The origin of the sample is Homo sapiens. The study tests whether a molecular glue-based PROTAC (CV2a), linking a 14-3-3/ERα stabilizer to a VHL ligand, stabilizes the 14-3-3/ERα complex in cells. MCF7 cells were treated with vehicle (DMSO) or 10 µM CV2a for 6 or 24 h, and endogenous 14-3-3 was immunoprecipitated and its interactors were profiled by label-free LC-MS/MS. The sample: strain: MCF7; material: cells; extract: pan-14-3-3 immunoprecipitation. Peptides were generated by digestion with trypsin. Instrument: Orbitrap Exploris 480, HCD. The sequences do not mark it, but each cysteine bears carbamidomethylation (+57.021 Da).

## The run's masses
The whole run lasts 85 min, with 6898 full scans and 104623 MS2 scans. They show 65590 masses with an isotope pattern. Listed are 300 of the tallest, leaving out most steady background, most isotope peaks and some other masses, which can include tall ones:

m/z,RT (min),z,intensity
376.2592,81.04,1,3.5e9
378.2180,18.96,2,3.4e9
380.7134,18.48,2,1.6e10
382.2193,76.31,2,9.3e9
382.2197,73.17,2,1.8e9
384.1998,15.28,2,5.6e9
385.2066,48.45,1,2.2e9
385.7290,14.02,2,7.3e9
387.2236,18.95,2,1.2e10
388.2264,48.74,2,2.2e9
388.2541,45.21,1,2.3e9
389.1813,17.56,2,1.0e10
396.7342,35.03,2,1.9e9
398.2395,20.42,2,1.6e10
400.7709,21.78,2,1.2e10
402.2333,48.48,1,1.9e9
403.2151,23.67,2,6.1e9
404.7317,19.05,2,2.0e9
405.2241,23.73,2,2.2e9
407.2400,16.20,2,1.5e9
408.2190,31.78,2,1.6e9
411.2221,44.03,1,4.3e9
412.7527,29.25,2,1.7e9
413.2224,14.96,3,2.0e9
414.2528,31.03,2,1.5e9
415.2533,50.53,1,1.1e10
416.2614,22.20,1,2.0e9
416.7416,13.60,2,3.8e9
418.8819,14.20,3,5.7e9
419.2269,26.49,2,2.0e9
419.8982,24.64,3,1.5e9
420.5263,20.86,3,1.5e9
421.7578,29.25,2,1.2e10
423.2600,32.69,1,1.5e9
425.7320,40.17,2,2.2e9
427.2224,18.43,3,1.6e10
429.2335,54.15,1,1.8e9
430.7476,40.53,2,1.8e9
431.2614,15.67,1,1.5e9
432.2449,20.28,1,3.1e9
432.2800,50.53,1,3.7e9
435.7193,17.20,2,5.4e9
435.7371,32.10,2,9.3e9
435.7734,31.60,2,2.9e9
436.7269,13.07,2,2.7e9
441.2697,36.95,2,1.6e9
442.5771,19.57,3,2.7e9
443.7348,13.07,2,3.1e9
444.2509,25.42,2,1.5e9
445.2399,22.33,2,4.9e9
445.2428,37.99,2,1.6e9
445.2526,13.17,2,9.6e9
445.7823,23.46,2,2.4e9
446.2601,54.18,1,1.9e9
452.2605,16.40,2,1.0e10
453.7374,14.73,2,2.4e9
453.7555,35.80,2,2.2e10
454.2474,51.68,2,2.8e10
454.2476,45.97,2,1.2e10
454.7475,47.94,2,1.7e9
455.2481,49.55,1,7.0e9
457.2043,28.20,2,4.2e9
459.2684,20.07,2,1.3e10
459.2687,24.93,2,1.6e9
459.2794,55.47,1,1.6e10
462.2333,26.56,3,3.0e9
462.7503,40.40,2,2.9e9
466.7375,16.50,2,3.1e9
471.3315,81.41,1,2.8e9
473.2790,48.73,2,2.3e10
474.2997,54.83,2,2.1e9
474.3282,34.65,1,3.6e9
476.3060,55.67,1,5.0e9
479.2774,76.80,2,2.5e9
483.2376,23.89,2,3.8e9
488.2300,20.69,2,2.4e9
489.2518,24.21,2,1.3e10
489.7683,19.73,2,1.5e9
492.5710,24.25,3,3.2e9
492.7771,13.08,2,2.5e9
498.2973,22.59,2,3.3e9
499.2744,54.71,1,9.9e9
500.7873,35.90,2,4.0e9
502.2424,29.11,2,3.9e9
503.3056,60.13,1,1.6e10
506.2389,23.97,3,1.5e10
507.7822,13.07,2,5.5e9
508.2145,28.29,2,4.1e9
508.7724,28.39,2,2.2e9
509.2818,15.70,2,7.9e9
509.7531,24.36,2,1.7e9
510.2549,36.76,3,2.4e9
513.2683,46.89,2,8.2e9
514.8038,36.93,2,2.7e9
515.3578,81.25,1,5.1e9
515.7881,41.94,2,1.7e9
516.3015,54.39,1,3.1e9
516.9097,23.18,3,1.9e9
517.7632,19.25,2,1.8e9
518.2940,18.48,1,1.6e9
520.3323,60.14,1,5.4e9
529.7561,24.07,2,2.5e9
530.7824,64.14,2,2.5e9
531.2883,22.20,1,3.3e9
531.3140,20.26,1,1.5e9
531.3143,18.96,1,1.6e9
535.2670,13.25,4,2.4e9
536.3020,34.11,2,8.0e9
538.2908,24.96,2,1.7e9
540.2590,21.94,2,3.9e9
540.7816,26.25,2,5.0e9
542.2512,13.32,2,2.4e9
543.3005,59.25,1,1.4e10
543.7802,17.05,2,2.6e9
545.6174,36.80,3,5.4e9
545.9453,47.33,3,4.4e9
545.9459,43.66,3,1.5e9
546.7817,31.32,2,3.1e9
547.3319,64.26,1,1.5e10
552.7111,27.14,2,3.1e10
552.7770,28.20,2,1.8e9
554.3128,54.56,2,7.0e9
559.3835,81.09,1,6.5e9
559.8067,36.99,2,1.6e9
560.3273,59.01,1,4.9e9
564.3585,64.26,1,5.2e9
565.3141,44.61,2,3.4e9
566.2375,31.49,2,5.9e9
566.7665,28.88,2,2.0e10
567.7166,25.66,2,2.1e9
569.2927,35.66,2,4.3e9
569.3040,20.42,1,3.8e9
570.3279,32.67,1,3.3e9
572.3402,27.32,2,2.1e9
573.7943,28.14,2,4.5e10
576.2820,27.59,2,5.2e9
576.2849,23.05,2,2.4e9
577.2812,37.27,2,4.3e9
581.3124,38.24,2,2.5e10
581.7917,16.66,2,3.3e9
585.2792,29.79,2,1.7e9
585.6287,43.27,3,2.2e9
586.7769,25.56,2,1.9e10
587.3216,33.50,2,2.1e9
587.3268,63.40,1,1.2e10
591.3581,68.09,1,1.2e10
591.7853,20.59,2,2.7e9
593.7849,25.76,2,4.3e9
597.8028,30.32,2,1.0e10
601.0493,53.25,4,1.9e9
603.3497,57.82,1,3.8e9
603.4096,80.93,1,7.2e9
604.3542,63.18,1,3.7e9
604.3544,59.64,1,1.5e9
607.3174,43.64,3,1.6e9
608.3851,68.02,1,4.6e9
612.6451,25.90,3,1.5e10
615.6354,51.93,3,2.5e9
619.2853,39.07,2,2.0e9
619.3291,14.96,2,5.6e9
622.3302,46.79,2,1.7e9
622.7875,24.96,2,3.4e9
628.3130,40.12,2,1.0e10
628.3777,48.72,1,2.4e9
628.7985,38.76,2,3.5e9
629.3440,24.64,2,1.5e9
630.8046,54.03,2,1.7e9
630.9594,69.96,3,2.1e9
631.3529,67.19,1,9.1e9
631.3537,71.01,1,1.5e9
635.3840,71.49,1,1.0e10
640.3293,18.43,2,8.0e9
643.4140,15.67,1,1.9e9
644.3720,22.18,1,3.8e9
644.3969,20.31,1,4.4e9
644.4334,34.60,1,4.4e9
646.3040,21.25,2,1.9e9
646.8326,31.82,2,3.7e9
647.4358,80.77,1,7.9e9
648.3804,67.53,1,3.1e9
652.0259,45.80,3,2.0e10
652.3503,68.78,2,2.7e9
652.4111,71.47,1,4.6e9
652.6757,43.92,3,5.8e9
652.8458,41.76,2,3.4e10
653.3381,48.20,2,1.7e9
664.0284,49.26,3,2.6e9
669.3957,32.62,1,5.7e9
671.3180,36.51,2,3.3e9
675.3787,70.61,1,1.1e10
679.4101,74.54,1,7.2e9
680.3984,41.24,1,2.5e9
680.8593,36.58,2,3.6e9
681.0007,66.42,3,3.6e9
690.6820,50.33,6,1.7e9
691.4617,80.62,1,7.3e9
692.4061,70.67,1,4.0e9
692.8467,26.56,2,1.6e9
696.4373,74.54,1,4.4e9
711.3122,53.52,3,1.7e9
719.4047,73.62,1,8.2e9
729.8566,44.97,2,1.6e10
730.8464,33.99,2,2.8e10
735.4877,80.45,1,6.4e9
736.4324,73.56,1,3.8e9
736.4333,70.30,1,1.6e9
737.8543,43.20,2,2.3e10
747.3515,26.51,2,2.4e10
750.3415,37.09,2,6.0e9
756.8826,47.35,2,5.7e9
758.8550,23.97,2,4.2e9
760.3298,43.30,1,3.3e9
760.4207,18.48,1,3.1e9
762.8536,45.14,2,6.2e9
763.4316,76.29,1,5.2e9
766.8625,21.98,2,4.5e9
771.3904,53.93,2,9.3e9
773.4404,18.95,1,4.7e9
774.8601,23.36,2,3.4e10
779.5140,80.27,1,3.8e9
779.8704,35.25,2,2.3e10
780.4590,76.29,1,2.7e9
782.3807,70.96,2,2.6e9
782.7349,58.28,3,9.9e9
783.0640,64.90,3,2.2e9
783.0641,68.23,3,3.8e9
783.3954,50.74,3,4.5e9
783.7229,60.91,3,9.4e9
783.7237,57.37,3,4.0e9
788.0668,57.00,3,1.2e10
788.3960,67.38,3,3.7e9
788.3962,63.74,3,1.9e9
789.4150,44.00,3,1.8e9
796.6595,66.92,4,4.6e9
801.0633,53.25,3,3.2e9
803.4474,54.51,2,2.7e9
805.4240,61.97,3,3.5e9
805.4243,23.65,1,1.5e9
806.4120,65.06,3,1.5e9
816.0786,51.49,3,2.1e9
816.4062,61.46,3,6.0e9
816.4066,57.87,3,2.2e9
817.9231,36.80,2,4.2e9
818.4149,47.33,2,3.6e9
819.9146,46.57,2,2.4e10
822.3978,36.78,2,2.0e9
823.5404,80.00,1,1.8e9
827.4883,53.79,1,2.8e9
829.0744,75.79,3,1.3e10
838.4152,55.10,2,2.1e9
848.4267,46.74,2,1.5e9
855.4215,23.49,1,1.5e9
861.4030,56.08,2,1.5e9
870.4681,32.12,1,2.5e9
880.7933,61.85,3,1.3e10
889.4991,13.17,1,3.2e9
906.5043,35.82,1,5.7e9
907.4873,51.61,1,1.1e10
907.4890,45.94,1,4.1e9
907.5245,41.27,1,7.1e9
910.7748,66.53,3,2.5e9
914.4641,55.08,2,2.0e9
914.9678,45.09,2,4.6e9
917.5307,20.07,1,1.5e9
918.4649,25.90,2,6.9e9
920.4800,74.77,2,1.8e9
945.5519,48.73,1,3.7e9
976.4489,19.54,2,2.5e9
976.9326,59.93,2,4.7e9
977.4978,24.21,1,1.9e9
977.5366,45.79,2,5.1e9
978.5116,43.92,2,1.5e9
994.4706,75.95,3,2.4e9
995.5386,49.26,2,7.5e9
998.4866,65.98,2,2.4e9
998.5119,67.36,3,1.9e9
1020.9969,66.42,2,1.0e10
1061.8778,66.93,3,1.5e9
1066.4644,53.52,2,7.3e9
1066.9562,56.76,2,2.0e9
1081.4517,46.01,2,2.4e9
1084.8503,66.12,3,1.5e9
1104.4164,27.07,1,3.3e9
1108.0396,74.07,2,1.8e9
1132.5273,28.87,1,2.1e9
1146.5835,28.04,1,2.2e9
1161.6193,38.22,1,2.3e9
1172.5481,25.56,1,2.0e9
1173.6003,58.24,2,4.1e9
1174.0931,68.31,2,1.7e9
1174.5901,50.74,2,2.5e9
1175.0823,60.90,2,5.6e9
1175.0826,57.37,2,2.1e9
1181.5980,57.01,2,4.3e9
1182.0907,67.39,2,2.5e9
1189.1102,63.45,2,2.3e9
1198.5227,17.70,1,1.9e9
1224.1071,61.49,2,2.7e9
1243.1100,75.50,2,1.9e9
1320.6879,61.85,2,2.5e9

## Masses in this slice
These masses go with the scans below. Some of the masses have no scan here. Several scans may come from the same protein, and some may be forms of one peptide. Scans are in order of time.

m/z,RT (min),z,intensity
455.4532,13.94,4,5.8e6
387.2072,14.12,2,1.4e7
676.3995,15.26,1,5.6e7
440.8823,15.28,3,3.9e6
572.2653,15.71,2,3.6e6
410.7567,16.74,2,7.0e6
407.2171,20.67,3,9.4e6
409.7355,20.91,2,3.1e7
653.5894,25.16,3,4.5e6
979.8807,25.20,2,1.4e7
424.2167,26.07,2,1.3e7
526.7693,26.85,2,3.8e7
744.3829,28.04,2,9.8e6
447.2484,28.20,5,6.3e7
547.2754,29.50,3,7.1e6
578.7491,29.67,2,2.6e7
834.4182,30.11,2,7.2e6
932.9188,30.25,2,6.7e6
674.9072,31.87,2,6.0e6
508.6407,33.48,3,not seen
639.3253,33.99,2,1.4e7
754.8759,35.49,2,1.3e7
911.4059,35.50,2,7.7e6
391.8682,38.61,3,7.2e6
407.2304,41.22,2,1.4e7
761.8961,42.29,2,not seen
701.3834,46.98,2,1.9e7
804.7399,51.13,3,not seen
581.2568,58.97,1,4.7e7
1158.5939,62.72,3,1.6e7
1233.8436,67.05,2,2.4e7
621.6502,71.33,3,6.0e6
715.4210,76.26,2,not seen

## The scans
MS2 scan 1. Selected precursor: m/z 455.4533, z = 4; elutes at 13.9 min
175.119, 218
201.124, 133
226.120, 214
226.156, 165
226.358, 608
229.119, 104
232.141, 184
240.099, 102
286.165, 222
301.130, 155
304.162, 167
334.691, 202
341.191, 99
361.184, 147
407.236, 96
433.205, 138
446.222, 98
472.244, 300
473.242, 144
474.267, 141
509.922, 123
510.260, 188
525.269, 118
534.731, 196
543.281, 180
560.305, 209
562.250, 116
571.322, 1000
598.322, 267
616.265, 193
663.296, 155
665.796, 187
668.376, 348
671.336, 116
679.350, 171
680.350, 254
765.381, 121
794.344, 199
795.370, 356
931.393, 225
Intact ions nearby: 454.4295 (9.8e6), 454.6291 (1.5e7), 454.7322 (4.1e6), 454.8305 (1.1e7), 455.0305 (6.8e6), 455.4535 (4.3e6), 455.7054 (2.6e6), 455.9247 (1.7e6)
Assignment: QQTMVYHHMTEEER (99%)
Source protein: Protein ITPRID2 (ITPRID2, P28290)
Annotation: 175.119 = y_1, 240.099 = b_2-17, 304.162 = y_2, 433.205 = y_3, 534.731 = y_8(2+), 562.250 = y_4, 616.265 = y_9(2+), 663.296 = y_5, 665.796 = y_10(2+), 794.344 = y_6, 931.393 = y_7

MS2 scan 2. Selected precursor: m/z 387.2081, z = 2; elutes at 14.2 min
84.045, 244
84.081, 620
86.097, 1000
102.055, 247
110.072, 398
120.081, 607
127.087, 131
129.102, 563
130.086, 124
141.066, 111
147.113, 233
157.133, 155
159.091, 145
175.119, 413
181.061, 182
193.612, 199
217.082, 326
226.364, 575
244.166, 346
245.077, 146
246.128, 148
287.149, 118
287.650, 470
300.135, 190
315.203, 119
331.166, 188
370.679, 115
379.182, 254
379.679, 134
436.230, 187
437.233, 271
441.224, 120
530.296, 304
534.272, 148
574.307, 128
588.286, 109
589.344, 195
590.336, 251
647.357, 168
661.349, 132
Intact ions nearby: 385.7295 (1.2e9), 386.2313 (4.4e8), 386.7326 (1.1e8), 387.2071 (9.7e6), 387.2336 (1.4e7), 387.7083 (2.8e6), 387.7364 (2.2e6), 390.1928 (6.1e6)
Assignment: no reliable match

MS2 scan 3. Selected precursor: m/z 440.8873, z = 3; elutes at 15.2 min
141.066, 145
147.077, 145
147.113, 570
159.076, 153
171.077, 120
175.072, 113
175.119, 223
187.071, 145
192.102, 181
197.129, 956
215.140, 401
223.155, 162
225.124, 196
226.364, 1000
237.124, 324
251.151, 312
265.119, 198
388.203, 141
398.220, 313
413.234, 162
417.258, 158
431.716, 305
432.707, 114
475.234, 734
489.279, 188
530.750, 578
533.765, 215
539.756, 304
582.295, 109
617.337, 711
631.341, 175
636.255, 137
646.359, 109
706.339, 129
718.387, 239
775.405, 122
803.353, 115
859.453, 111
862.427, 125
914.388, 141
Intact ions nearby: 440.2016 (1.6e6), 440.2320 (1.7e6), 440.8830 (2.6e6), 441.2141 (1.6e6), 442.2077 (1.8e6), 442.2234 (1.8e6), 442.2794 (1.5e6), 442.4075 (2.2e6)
Assignment: none found

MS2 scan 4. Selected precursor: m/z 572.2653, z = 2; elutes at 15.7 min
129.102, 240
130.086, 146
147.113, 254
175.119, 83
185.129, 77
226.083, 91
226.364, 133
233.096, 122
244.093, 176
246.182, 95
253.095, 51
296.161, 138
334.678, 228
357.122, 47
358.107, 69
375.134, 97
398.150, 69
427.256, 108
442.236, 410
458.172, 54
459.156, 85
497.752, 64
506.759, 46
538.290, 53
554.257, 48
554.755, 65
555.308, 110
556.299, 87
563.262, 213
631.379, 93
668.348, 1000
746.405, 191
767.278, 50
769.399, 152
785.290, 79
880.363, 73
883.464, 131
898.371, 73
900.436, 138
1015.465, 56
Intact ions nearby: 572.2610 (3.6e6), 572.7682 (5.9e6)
Assignment: QDMTPGGGPGAR (99%)
Source protein: Low-density lipoprotein receptor-related protein 10 (LRP10, Q7Z4F1)
Annotation: 175.119 = y_1, 226.083 = b_2-18, 233.096 = int. MT, 244.093 = b_2, 334.678 = y_8(2+), 357.122 = b_3-18, 358.107 = b_3-17, 375.134 = b_3, 458.172 = b_4-18, 459.156 = b_4-17, 563.262 = prec-18(2+), 668.348 = y_8, 769.399 = y_9, 880.363 = b_10-18, 898.371 = b_10, 900.436 = y_10, 1015.465 = y_11

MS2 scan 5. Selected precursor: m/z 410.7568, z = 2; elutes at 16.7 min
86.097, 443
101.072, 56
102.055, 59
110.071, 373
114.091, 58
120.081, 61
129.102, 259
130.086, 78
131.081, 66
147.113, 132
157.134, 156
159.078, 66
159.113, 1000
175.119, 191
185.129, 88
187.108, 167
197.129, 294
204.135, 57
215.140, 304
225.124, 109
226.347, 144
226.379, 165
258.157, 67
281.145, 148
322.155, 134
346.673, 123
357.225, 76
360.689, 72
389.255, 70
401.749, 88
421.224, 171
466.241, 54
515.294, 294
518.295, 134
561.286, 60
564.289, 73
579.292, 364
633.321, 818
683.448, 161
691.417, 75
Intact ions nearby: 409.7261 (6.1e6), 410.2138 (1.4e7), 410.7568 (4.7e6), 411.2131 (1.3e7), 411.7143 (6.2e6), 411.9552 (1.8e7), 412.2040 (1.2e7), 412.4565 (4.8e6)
Assignment: HPVLNLK (90%)
Source protein: Centrosomal protein of 89 kDa (CEP89, Q96ST8)
Annotation: 86.097 = imm(L/I), 110.071 = imm(H), 129.102 = y_1-18, 130.086 = y_1-17, 147.113 = y_1, 401.749 = prec-18(2+), 683.448 = y_6

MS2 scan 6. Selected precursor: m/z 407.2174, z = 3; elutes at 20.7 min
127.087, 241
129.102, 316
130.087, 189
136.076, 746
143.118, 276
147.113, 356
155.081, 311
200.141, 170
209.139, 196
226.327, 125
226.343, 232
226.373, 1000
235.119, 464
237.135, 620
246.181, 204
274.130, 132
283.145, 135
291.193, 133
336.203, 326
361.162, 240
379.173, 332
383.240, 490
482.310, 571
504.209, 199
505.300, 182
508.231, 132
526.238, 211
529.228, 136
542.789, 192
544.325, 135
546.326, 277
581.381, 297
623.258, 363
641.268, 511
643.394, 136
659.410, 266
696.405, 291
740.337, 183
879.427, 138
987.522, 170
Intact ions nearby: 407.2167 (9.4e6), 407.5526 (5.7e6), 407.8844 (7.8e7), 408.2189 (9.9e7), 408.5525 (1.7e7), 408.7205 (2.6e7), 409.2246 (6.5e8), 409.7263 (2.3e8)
Assignment: LNLCVDKTEK (90%)
Source protein: Protein ITPRID2 (ITPRID2, P28290)
Annotation: 129.102 = y_1-18, 130.087 = y_1-17, 147.113 = y_1, 200.141 = a_2, 505.300 = y_4, 879.427 = y_7
Likely co-fragmented peptide: HPGSFDVVHVK/3 at m/z 407.88, with 235.119 = b_2, 246.181 = y_2, 379.173 = b_4, 383.240 = y_3, 482.310 = y_4, 526.238 = b_5, 581.381 = y_5, 641.268 = b_6, 696.405 = y_6, 740.337 = b_7, 987.522 = y_9

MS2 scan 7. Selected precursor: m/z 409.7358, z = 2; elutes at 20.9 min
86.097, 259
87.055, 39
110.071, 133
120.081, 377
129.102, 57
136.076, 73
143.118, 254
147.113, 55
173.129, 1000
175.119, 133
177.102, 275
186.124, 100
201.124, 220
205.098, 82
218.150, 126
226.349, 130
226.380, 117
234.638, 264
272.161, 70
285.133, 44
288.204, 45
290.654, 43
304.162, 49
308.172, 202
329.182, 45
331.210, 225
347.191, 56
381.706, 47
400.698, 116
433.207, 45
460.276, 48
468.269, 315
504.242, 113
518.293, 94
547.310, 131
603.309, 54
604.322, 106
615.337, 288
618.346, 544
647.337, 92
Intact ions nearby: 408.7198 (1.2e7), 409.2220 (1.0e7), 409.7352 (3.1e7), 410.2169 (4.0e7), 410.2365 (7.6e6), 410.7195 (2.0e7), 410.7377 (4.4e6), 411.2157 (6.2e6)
Assignment: SLASIEAK (99%)
Source protein: Protein ITPRID2 (ITPRID2, P28290)
Annotation: 86.097 = imm(L/I), 129.102 = y_1-18, 147.113 = y_1, 173.129 = a_2, 201.124 = b_2, 218.150 = y_2, 272.161 = b_3, 329.182 = y_3-18, 347.191 = y_3, 460.276 = y_4, 547.310 = y_5, 618.346 = y_6

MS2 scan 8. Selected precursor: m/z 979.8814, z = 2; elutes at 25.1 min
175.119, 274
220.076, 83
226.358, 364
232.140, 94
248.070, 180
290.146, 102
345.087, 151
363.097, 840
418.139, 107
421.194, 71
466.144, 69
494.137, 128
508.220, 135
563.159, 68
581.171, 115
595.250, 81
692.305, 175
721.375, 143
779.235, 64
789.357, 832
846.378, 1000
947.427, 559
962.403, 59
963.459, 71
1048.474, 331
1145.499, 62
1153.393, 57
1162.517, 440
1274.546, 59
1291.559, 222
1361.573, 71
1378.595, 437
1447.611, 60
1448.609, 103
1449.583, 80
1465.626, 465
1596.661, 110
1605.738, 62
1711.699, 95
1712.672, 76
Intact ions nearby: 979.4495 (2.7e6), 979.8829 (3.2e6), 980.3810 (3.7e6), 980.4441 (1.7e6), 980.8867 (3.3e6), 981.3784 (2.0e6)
Assignment: CSDMSSENTTGPPSSMDR (99%)
Source protein: Protein ITPRID2 (ITPRID2, P28290)
Annotation: 175.119 = y_1, 220.076 = a_2, 248.070 = b_2, 290.146 = y_2, 345.087 = b_3-18, 363.097 = b_3, 466.144 = a_4, 494.137 = b_4, 508.220 = y_4, 563.159 = b_5-18, 581.171 = b_5, 595.250 = y_5, 692.305 = y_6, 779.235 = b_7-18, 789.357 = y_7, 846.378 = y_8, 947.427 = y_9, 1048.474 = y_10, 1145.499 = y_11-17, 1162.517 = y_11, 1291.559 = y_12, 1361.573 = y_13-17, 1378.595 = y_13, 1447.611 = y_14-18, 1448.609 = y_14-17, 1465.626 = y_14, 1596.661 = y_15, 1711.699 = y_16

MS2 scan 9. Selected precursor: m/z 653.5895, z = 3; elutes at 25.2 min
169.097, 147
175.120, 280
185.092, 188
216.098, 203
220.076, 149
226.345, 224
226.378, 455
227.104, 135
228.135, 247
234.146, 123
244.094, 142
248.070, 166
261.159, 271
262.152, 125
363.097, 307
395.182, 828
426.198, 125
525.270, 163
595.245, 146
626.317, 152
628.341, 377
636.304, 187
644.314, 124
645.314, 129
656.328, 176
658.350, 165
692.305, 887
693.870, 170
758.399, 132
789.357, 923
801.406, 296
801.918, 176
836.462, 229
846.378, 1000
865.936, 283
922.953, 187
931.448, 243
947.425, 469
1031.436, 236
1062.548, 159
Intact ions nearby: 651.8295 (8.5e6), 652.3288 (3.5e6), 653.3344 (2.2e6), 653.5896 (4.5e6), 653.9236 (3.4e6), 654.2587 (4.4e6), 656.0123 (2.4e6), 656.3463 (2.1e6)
The same neutral mass as scan 8, at another charge and at about the same time. The peaks in common include that scan's b_2, b_3, y_1, y_5, y_6, y_7, y_8 and y_9.
Assignment: CSDMSSENTTGPPSSMDR (90%)
Source protein: Protein ITPRID2 (ITPRID2, P28290)
Annotation: 175.120 = y_1, 185.092 = int. PS, 216.098 = int. NT, 220.076 = a_2, 244.094 = int. EN, 248.070 = b_2, 363.097 = b_3, 395.182 = y_7(2+), 595.245 = y_5, 692.305 = y_6, 789.357 = y_7, 846.378 = y_8, 947.425 = y_9

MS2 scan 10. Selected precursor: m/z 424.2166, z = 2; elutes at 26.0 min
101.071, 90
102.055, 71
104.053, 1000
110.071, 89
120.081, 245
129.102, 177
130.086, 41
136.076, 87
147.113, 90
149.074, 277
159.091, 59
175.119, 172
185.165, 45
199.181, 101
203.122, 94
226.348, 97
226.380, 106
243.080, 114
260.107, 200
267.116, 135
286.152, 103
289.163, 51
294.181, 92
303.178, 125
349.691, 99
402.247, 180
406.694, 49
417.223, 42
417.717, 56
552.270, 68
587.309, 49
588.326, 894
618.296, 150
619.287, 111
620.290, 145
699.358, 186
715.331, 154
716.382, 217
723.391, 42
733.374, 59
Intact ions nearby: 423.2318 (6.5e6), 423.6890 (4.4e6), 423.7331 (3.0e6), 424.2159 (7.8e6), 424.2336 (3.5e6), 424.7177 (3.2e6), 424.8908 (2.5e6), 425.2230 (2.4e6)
Assignment: MQWAVGR (75%)
Source protein: Sigma non-opioid intracellular receptor 1 (SIGMAR1, Q99720), if the peptide is right
Annotation: 101.071 = imm(Q), 104.053 = imm(M), 159.091 = imm(W), 175.119 = y_1, 243.080 = b_2-17, 260.107 = b_2, 286.152 = y_5-17(2+), 402.247 = y_4, 588.326 = y_5, 699.358 = y_6-17, 716.382 = y_6

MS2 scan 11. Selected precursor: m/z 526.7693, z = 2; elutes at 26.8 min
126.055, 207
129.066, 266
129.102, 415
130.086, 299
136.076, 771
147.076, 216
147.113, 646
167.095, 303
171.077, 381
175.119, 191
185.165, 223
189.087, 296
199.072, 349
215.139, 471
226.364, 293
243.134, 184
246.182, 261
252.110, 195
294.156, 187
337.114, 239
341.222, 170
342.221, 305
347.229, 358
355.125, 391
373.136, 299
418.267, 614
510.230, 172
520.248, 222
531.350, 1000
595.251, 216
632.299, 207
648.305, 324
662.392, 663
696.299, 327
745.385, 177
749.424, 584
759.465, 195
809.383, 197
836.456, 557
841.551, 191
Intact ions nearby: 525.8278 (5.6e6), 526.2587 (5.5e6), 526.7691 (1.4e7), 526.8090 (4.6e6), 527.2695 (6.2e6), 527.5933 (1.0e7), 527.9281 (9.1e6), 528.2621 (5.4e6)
Assignment: ESSSMLATVK (99%)
Source protein: Protein ITPRID2 (ITPRID2, P28290)
Annotation: 129.102 = y_1-18, 130.086 = y_1-17, 147.113 = y_1, 189.087 = a_2, 199.072 = b_2-18, 246.182 = y_2, 347.229 = y_3, 373.136 = b_4-18, 418.267 = y_4, 531.350 = y_5, 662.392 = y_6, 749.424 = y_7, 836.456 = y_8

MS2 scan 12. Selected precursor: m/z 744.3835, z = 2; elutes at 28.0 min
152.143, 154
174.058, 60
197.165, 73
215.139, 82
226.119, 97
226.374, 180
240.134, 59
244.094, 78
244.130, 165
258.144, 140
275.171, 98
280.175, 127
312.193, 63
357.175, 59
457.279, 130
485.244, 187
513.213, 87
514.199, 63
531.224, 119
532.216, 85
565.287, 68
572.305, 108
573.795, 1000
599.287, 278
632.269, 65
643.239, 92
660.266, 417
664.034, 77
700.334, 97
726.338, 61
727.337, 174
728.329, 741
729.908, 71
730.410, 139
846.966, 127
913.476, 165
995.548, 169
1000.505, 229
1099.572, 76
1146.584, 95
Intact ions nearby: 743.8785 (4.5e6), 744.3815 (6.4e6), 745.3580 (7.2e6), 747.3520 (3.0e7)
Assignment: GVTMVSPSTAGGPAQK (90%)
Source protein: E3 ubiquitin-protein ligase SH3RF1 (SH3RF1, Q7Z6J0)
Annotation: 240.134 = b_3-18, 258.144 = b_3, 275.171 = y_2, 913.476 = y_10, 1000.505 = y_11, 1099.572 = y_12

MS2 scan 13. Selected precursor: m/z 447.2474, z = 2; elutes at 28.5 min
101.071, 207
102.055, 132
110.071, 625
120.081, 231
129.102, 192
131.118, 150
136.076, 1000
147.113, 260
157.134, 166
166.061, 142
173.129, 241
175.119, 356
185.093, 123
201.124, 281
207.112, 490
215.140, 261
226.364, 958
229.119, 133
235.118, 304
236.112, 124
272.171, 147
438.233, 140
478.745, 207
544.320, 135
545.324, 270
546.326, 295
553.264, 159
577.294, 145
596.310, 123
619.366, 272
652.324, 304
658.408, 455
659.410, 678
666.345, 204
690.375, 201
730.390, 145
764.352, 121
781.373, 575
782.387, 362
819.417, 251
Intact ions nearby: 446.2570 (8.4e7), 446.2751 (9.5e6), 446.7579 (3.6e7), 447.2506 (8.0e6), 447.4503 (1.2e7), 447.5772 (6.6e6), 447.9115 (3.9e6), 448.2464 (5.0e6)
Assignment: no peptide assigned

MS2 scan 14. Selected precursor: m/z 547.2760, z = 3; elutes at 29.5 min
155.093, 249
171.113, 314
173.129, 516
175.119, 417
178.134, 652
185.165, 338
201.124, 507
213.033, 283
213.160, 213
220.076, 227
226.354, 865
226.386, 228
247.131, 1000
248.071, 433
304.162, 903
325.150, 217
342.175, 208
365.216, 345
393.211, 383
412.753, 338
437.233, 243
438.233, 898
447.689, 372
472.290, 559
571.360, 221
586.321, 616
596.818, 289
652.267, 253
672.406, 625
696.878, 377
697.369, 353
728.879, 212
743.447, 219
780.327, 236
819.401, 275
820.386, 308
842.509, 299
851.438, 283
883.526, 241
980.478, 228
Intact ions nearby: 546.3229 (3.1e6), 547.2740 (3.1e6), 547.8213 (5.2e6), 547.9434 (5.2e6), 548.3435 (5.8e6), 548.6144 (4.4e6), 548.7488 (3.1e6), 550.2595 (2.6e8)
Assignment: SCSLVLEHQPDNIK (90%)
Source protein: Peptidyl-prolyl cis-trans isomerase FKBP8 (FKBP8, Q14318)
Annotation: 220.076 = a_2, 248.071 = b_2, 586.321 = y_5, 596.818 = y_10(2+), 696.878 = y_12(2+), 851.438 = y_7, 980.478 = y_8

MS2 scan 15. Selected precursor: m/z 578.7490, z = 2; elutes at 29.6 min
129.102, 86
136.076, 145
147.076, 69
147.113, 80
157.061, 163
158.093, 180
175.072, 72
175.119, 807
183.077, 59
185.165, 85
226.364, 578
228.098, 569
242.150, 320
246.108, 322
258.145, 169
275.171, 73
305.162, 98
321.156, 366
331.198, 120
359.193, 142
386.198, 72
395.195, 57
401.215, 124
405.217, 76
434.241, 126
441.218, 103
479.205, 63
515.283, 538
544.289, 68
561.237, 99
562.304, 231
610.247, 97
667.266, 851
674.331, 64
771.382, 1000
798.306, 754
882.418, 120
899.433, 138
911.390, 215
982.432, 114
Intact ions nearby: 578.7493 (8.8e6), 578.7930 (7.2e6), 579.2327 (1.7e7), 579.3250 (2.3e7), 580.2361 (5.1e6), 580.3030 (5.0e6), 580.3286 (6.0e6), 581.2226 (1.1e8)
Assignment: SSALMGMCGSR (99%)
Source protein: Protein ITPRID2 (ITPRID2, P28290)
Annotation: 147.076 = a_2, 157.061 = b_2-18, 158.093 = y_1-17, 175.072 = b_2, 175.119 = y_1, 228.098 = b_3-18, 246.108 = b_3, 331.198 = a_4, 359.193 = b_4, 479.205 = y_4, 610.247 = y_5, 667.266 = y_6, 798.306 = y_7, 911.390 = y_8, 982.432 = y_9

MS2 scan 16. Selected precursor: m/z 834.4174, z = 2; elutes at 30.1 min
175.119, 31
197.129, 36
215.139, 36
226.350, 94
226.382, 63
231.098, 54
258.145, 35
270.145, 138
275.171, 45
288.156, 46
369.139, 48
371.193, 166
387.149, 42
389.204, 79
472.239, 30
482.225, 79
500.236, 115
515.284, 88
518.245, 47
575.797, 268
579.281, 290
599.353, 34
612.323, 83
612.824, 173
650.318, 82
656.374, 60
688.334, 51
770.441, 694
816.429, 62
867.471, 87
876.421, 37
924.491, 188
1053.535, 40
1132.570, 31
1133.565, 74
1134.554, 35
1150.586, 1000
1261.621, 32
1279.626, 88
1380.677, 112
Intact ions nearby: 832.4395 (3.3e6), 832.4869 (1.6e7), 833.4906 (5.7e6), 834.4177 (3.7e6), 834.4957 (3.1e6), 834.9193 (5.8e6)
Assignment: SSITEPEGPNGPNIQK (99%)
Source protein: Apoptosis-stimulating of p53 protein 2 (TP53BP2, Q13625)
Annotation: 197.129 = int. IT-18, 215.139 = int. IT, 231.098 = int. TE, 258.145 = y_2-17, 270.145 = b_3-18, 275.171 = y_2, 288.156 = b_3, 371.193 = b_4-18, 389.204 = b_4, 500.236 = b_5-18, 518.245 = b_5, 575.797 = y_11(2+), 599.353 = y_5, 656.374 = y_6, 867.471 = y_8, 924.491 = y_9, 1053.535 = y_10, 1132.570 = y_11-18, 1133.565 = y_11-17, 1150.586 = y_11, 1261.621 = y_12-18, 1279.626 = y_12, 1380.677 = y_13

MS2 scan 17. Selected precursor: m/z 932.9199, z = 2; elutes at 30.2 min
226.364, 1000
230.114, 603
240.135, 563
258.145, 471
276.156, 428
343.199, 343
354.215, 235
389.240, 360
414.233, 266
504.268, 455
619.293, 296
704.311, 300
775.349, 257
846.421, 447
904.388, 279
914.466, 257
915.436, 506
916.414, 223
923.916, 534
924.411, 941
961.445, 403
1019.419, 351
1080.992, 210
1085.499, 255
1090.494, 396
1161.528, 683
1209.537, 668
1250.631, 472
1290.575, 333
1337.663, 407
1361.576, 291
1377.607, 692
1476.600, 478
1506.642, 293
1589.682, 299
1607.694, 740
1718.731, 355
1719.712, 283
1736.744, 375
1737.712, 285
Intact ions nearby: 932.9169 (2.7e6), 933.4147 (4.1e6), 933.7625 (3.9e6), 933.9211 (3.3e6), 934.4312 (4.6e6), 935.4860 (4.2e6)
Assignment: KETESEAEDNLDDLEK (99%)
Source protein: Serine/arginine repetitive matrix protein 1 (SRRM1, Q8IYB3)
Annotation: 240.135 = b_2-18, 258.145 = b_2, 276.156 = y_2, 389.240 = y_3, 504.268 = y_4, 619.293 = y_5, 704.311 = b_6, 775.349 = b_7, 846.421 = y_7, 904.388 = b_8, 923.916 = prec-18(2+), 924.411 = prec-17(2+), 961.445 = y_8, 1019.419 = b_9, 1090.494 = y_9, 1161.528 = y_10, 1290.575 = y_11, 1361.576 = b_12, 1377.607 = y_12, 1476.600 = b_13, 1506.642 = y_13, 1589.682 = b_14, 1607.694 = y_14, 1718.731 = b_15, 1719.712 = y_15-17, 1736.744 = y_15

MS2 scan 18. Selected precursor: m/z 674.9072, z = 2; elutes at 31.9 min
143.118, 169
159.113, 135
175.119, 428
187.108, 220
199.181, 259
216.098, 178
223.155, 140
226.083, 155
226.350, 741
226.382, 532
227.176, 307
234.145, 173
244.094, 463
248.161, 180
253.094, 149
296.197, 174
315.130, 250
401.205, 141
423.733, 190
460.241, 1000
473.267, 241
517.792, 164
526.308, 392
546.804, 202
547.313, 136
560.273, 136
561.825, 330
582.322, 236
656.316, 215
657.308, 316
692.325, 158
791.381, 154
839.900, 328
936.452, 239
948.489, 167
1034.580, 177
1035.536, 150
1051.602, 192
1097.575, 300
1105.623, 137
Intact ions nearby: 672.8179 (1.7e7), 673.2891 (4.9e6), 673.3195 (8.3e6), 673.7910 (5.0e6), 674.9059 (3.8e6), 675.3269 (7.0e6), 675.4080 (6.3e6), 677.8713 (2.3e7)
Assignment: IIAPANLERPVR (90%)
Source protein: Abl interactor 2 (ABI2, Q9NYB9)
Annotation: 175.119 = y_1, 199.181 = a_2, 227.176 = b_2, 517.792 = y_9-17(2+), 526.308 = y_9(2+), 561.825 = y_10(2+), 1034.580 = y_9-17, 1051.602 = y_9, 1105.623 = y_10-17

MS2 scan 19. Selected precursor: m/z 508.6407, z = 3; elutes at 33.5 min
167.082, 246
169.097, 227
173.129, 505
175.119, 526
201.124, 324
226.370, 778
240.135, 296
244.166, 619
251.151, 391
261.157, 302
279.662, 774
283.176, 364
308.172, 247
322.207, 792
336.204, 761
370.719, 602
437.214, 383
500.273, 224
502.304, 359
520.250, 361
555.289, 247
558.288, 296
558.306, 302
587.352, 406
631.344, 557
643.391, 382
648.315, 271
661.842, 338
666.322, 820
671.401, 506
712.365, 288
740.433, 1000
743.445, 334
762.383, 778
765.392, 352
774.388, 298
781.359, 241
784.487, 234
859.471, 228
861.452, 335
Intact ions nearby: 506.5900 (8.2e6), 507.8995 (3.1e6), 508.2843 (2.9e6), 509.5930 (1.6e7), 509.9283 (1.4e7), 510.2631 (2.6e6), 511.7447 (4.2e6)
Assignment: HIIHGLLPAASVAPK (90%)
Source protein: Centrosomal protein of 89 kDa (CEP89, Q96ST8)
Annotation: 240.135 = int. PAA, 244.166 = y_2, 251.151 = b_2, 279.662 = b_5(2+), 336.204 = b_6(2+), 370.719 = y_8(2+), 671.401 = b_6, 740.433 = y_8, 784.487 = b_7
Likely co-fragmented peptide: HGLETQVMELQNK/3 at m/z 509.59, with 261.157 = y_2, 308.172 = b_3, 437.214 = b_4, 631.344 = y_5, 666.322 = b_6, 762.383 = y_6, 765.392 = b_7, 861.452 = y_7

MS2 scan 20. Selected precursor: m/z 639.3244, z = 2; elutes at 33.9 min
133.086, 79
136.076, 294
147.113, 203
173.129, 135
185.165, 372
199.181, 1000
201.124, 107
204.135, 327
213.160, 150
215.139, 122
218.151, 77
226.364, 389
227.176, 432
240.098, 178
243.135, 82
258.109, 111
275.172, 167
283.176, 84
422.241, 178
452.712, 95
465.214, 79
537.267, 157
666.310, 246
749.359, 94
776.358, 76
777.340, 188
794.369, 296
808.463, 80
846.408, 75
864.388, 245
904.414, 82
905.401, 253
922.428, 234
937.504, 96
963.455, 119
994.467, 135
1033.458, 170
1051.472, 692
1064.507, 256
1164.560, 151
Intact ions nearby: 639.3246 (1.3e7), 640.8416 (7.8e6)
Assignment: LLEQQEDFAGK (99%)
Source protein: Centrosomal protein of 89 kDa (CEP89, Q96ST8)
Annotation: 147.113 = y_1, 199.181 = a_2, 204.135 = y_2, 215.139 = int. LE-28, 227.176 = b_2, 240.098 = int. EQ-18, 243.135 = int. LE, 258.109 = int. EQ, 275.172 = y_3, 422.241 = y_4, 452.712 = y_8-18(2+), 537.267 = y_5, 666.310 = y_6, 776.358 = y_7-18, 777.340 = y_7-17, 794.369 = y_7, 904.414 = y_8-18, 905.401 = y_8-17, 922.428 = y_8, 1033.458 = y_9-18, 1051.472 = y_9, 1164.560 = y_10

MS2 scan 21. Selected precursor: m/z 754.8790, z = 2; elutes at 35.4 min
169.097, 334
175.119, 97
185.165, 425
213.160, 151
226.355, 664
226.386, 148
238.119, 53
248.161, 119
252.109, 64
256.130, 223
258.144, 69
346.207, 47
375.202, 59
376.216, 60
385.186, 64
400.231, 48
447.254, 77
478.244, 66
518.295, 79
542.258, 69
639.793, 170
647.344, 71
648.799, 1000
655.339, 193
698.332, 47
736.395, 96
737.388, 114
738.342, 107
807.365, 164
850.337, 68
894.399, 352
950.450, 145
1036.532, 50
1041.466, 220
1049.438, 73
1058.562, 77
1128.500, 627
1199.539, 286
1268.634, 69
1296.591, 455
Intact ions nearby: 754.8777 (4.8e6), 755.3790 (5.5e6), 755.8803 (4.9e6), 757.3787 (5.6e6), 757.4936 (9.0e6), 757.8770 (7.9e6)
Assignment: IVPASFSCEAAQTK (90%)
Source protein: Folliculin-interacting protein 1 (FNIP1, Q8TF40)
Annotation: 169.097 = int. PA, 185.165 = a_2, 213.160 = b_2, 238.119 = int. PAS-18, 248.161 = y_2, 256.130 = int. PAS, 376.216 = y_3, 447.254 = y_4, 518.295 = y_5, 639.793 = y_12-18(2+), 648.799 = y_12(2+), 698.332 = y_13(2+), 807.365 = y_7, 894.399 = y_8, 1041.466 = y_9, 1128.500 = y_10, 1199.539 = y_11, 1296.591 = y_12

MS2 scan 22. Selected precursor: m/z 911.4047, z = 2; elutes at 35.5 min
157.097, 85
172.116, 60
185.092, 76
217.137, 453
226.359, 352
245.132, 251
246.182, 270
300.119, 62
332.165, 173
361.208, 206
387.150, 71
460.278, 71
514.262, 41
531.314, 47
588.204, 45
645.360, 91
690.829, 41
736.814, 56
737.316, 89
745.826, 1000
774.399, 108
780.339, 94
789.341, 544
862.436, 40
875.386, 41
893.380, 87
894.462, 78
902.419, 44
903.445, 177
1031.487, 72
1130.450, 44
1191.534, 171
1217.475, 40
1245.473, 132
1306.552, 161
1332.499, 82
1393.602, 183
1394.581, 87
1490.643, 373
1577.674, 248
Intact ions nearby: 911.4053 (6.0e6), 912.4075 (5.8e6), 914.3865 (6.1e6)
Assignment: MISPSDCQEENAVDVK (99%)
Source protein: Folliculin-interacting protein 1 (FNIP1, Q8TF40)
Annotation: 157.097 = int. SP-28, 185.092 = int. SP, 217.137 = a_2, 245.132 = b_2, 246.182 = y_2, 300.119 = int. PSD, 332.165 = b_3, 361.208 = y_3, 387.150 = int. QEE, 460.278 = y_4, 531.314 = y_5, 588.204 = int. PSDCQ, 645.360 = y_6, 736.814 = y_13-18(2+), 737.316 = y_13-17(2+), 745.826 = y_13(2+), 774.399 = y_7, 780.339 = y_14-18(2+), 789.341 = y_14(2+), 903.445 = y_8, 1191.534 = y_10, 1306.552 = y_11, 1393.602 = y_12, 1490.643 = y_13, 1577.674 = y_14

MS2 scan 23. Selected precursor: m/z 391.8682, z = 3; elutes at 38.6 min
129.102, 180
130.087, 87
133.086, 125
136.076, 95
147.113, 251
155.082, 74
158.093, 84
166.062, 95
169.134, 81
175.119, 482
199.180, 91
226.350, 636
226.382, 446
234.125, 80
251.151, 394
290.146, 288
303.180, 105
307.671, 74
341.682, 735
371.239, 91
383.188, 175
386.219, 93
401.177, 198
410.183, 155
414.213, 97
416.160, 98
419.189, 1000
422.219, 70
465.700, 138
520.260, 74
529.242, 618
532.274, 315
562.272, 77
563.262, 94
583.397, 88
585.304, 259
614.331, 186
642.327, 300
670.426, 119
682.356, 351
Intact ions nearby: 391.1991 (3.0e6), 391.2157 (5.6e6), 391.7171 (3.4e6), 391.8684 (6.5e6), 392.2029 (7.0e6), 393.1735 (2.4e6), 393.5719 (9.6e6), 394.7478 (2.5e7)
Assignment: LHYDILEDR (99%)
Source protein: SHC SH2 domain-binding protein 1 (SHCBP1, Q8NEM2)
Annotation: 136.076 = imm(Y), 158.093 = y_1-17, 175.119 = y_1, 251.151 = b_2, 290.146 = y_2, 386.219 = a_3, 401.177 = y_3-18, 414.213 = b_3, 416.160 = int. HYD, 419.189 = y_3, 529.242 = b_4, 532.274 = y_4, 614.331 = a_5, 642.327 = b_5

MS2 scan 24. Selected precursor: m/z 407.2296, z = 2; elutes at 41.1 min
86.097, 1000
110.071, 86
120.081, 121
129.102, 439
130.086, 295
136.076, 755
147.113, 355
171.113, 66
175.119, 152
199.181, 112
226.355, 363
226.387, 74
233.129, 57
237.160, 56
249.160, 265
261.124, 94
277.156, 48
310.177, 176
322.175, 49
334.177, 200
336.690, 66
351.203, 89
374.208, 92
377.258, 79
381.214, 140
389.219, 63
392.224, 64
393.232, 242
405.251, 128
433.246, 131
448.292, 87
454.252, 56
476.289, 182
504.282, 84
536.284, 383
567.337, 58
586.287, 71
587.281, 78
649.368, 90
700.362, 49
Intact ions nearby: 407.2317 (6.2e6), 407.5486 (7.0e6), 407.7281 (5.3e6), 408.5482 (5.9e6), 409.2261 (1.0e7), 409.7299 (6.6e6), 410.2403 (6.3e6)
Assignment: VAYGLYK (50%); LTAFAYK (10%)
Different peptides fit this precursor.
Source protein: HIG1 domain family member 1A, mitochondrial (HIGD1A, Q9Y241), if the peptide is right
Annotation for the leading candidate: 86.097 = imm(L/I), 129.102 = y_1-18, 130.086 = y_1-17, 136.076 = imm(Y), 147.113 = y_1, 171.113 = b_2, 249.160 = int. LY-28, 277.156 = int. LY, 310.177 = y_2, 322.175 = y_5(2+), 334.177 = b_3, 405.251 = y_3-18, 476.289 = a_5, 504.282 = b_5

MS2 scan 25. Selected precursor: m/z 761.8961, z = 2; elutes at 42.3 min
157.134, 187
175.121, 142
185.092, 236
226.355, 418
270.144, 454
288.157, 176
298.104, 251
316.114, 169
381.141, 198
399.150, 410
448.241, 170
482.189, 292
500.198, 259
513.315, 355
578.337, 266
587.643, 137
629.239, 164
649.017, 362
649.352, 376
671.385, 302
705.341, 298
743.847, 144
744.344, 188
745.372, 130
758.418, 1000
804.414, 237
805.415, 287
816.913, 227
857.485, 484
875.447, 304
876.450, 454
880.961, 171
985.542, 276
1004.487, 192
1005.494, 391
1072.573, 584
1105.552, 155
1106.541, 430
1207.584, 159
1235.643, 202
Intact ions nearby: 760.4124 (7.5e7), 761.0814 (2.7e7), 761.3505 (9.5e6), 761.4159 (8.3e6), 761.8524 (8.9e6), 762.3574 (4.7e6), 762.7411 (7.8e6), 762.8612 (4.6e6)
Assignment: SSLYSQVSGTPLQR (99%)
Source protein: Protein ITPRID2 (ITPRID2, P28290)
Annotation: 175.121 = y_1, 270.144 = b_3-18, 288.157 = b_3, 513.315 = y_4, 671.385 = y_6, 758.418 = y_7, 857.485 = y_8, 985.542 = y_9, 1072.573 = y_10, 1235.643 = y_11

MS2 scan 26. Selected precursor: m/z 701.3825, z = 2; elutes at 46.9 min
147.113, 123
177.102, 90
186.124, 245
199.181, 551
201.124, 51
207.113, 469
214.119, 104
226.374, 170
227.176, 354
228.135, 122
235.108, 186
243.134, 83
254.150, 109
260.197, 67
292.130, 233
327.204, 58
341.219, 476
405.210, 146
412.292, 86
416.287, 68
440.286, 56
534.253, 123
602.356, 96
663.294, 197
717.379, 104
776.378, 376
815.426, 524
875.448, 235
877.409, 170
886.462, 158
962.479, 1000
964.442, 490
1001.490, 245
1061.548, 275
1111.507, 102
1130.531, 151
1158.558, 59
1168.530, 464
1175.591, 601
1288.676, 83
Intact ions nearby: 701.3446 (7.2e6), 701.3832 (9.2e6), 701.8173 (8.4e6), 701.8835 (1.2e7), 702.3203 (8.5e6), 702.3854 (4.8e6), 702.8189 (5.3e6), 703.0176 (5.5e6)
Assignment: ILNVSVIEESGNK (99%)
Source protein: Protein ITPRID2 (ITPRID2, P28290)
Annotation: 147.113 = y_1, 186.124 = int. NV-28, 199.181 = a_2, 214.119 = int. NV, 227.176 = b_2, 228.135 = int. LN, 243.134 = int. IE, 327.204 = int. LNV, 341.219 = b_3, 405.210 = y_4, 412.292 = a_4, 440.286 = b_4, 534.253 = y_5, 663.294 = y_6, 776.378 = y_7, 875.448 = y_8, 962.479 = y_9, 1061.548 = y_10, 1158.558 = y_11-17, 1175.591 = y_11, 1288.676 = y_12
Likely co-fragmented peptide: AYGFSCDGEGVLK/2 at m/z 701.82, with 235.108 = b_2, 260.197 = y_2, 292.130 = b_3, 416.287 = y_4, 717.379 = y_7, 877.409 = y_8, 964.442 = y_9, 1111.507 = y_10, 1168.530 = y_11

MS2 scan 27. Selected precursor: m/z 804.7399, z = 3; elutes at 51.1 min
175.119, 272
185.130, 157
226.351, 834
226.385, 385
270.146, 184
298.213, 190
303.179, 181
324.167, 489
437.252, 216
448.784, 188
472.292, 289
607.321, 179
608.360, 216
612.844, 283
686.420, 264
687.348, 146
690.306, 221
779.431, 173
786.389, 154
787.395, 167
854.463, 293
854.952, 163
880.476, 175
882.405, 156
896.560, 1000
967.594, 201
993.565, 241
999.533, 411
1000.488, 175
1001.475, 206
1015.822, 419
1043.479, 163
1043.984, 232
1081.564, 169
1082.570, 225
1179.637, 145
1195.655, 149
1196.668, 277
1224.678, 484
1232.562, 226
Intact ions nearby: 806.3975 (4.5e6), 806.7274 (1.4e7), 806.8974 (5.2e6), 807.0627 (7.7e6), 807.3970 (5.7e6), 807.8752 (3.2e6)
Assignment: SVHIST(+79.97)PEKEPCAPLTIPSIR (55%); SVHIS(+79.97)TPEKEPCAPLTIPSIR (35%)
Same sequence; the site is what is uncertain.
Source protein: Protein ITPRID2 (ITPRID2, P28290)
Annotation for the leading candidate: 175.119 = y_1, 324.167 = b_3, 437.252 = b_4, 448.784 = y_8(2+), 472.292 = y_4, 607.321 = b_6-98, 612.844 = y_11(2+), 686.420 = y_6, 854.463 = y_15(2+), 896.560 = y_8, 967.594 = y_9, 1224.678 = y_11

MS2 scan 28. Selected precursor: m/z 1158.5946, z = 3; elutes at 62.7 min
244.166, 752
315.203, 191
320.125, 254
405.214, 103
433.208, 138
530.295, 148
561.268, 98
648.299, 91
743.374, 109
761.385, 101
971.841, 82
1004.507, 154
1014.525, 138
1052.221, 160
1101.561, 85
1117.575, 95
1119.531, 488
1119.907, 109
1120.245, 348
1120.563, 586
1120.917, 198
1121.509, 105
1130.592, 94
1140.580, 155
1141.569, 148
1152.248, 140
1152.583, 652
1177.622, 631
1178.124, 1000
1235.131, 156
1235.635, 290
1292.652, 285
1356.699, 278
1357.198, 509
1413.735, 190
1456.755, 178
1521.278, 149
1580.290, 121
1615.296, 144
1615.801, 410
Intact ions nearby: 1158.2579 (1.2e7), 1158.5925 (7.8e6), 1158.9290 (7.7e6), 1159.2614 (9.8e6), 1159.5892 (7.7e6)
Assignment: not identified

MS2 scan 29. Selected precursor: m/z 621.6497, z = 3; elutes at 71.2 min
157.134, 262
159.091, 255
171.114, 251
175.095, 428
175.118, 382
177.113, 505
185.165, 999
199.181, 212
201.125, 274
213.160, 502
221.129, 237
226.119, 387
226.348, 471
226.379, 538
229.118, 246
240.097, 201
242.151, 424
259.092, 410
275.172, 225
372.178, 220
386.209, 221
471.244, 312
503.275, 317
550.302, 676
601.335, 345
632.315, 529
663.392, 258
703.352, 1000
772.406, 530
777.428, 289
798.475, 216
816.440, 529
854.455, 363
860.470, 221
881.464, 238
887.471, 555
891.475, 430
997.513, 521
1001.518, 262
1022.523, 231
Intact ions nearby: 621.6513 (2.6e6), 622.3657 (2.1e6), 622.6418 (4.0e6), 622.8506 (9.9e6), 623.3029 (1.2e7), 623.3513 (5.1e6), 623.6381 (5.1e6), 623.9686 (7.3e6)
Assignment: LVEEIEQMNNLFQQK (99%)
Source protein: Apoptosis-stimulating of p53 protein 2 (TP53BP2, Q13625)
Annotation: 185.165 = a_2, 213.160 = b_2, 275.172 = y_2, 372.178 = int. EEI, 386.209 = y_3-17, 471.244 = b_4, 550.302 = y_4, 663.392 = y_5, 777.428 = y_6, 891.475 = y_7, 1022.523 = y_8
Likely co-fragmented peptide: AVCMLSNTTAIAEAWAR/3 at m/z 622.31, with 171.114 = b_2, 175.118 = y_1, 503.275 = y_4, 632.315 = y_5, 703.352 = y_6, 816.440 = y_7, 887.471 = y_8

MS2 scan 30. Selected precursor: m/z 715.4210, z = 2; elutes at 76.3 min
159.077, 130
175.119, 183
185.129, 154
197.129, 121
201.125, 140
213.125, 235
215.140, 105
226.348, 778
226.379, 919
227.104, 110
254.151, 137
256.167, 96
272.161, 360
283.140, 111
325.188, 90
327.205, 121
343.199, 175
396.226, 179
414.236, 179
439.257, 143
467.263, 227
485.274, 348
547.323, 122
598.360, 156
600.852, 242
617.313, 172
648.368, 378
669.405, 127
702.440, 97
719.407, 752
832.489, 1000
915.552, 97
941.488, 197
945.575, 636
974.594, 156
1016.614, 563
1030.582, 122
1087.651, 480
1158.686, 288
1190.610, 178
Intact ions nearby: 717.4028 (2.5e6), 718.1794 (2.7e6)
Assignment: SALAAAILATTLTGR (99%)
Source protein: Centrosomal protein of 89 kDa (CEP89, Q96ST8)
Annotation: 159.077 = b_2, 175.119 = y_1, 185.129 = int. AL, 197.129 = int. TL-18, 215.140 = int. TL, 254.151 = b_3-18, 256.167 = int. ALA, 272.161 = b_3, 325.188 = b_4-18, 327.205 = int. ALAA, 343.199 = b_4, 396.226 = b_5-18, 414.236 = b_5, 467.263 = b_6-18, 485.274 = b_6, 547.323 = y_5, 598.360 = b_7, 648.368 = y_6, 719.407 = y_7, 832.489 = y_8, 945.575 = y_9, 1016.614 = y_10, 1087.651 = y_11, 1158.686 = y_12

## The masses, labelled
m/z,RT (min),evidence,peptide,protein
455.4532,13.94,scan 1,QQTMVYHHMTEEER,ITPRID2
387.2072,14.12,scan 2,unknown,-
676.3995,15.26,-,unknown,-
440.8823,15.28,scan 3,unknown,-
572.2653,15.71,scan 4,QDMTPGGGPGAR,LRP10
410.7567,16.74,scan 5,HPVLNLK,CEP89
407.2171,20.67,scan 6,LNLCVDKTEK,ITPRID2
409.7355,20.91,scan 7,SLASIEAK,ITPRID2
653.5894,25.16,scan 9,CSDMSSENTTGPPSSMDR,ITPRID2
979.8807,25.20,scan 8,CSDMSSENTTGPPSSMDR,ITPRID2
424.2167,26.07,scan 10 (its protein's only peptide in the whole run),MQWAVGR (uncertain),"SIGMAR1, if the peptide is right (rests on one peptide)"
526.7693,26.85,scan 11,ESSSMLATVK,ITPRID2
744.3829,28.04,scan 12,GVTMVSPSTAGGPAQK,SH3RF1
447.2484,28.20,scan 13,unknown,-
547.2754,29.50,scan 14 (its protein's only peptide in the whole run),SCSLVLEHQPDNIK,FKBP8 (rests on one peptide)
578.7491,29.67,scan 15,SSALMGMCGSR,ITPRID2
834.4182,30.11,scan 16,SSITEPEGPNGPNIQK,TP53BP2
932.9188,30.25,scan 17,KETESEAEDNLDDLEK,SRRM1
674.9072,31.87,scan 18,IIAPANLERPVR,ABI2
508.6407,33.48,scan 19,HIIHGLLPAASVAPK,CEP89
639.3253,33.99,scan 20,LLEQQEDFAGK,CEP89
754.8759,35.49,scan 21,IVPASFSCEAAQTK,FNIP1
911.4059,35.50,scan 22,MISPSDCQEENAVDVK,FNIP1
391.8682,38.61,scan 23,LHYDILEDR,SHCBP1
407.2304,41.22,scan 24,VAYGLYK (uncertain),"HIGD1A, if the peptide is right"
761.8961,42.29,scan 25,SSLYSQVSGTPLQR,ITPRID2
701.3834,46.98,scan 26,ILNVSVIEESGNK,ITPRID2
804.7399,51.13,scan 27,SVHIST(+79.97)PEKEPCAPLTIPSIR (site uncertain),ITPRID2
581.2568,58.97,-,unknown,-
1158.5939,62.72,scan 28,unknown,-
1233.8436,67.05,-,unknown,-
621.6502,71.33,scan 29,LVEEIEQMNNLFQQK,TP53BP2
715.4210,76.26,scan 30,SALAAAILATTLTGR,CEP89

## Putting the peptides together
- Scans 1, 6, 7, 8, 9, 11, 15, 25, 26 and 27: 9 peptides of Protein ITPRID2 (ITPRID2, P28290). These scans cover residues 254-267, 302-311, 326-338, 351-360, 437-457, 665-690, 985-998 and 1044-1054 of its 1259 residues.
- Scans 5, 19, 20 and 30: 4 peptides of Centrosomal protein of 89 kDa (CEP89, Q96ST8). These scans cover residues 15-29, 50-64, 202-208 and 672-682 of its 783 residues.
- Scans 16 and 29: 2 peptides of Apoptosis-stimulating of p53 protein 2 (TP53BP2, Q13625). These scans cover residues 210-224 and 736-751 of its 1128 residues.
- Scans 21 and 22: 2 peptides of Folliculin-interacting protein 1 (FNIP1, Q8TF40). These scans cover residues 649-664 and 737-750 of its 1166 residues.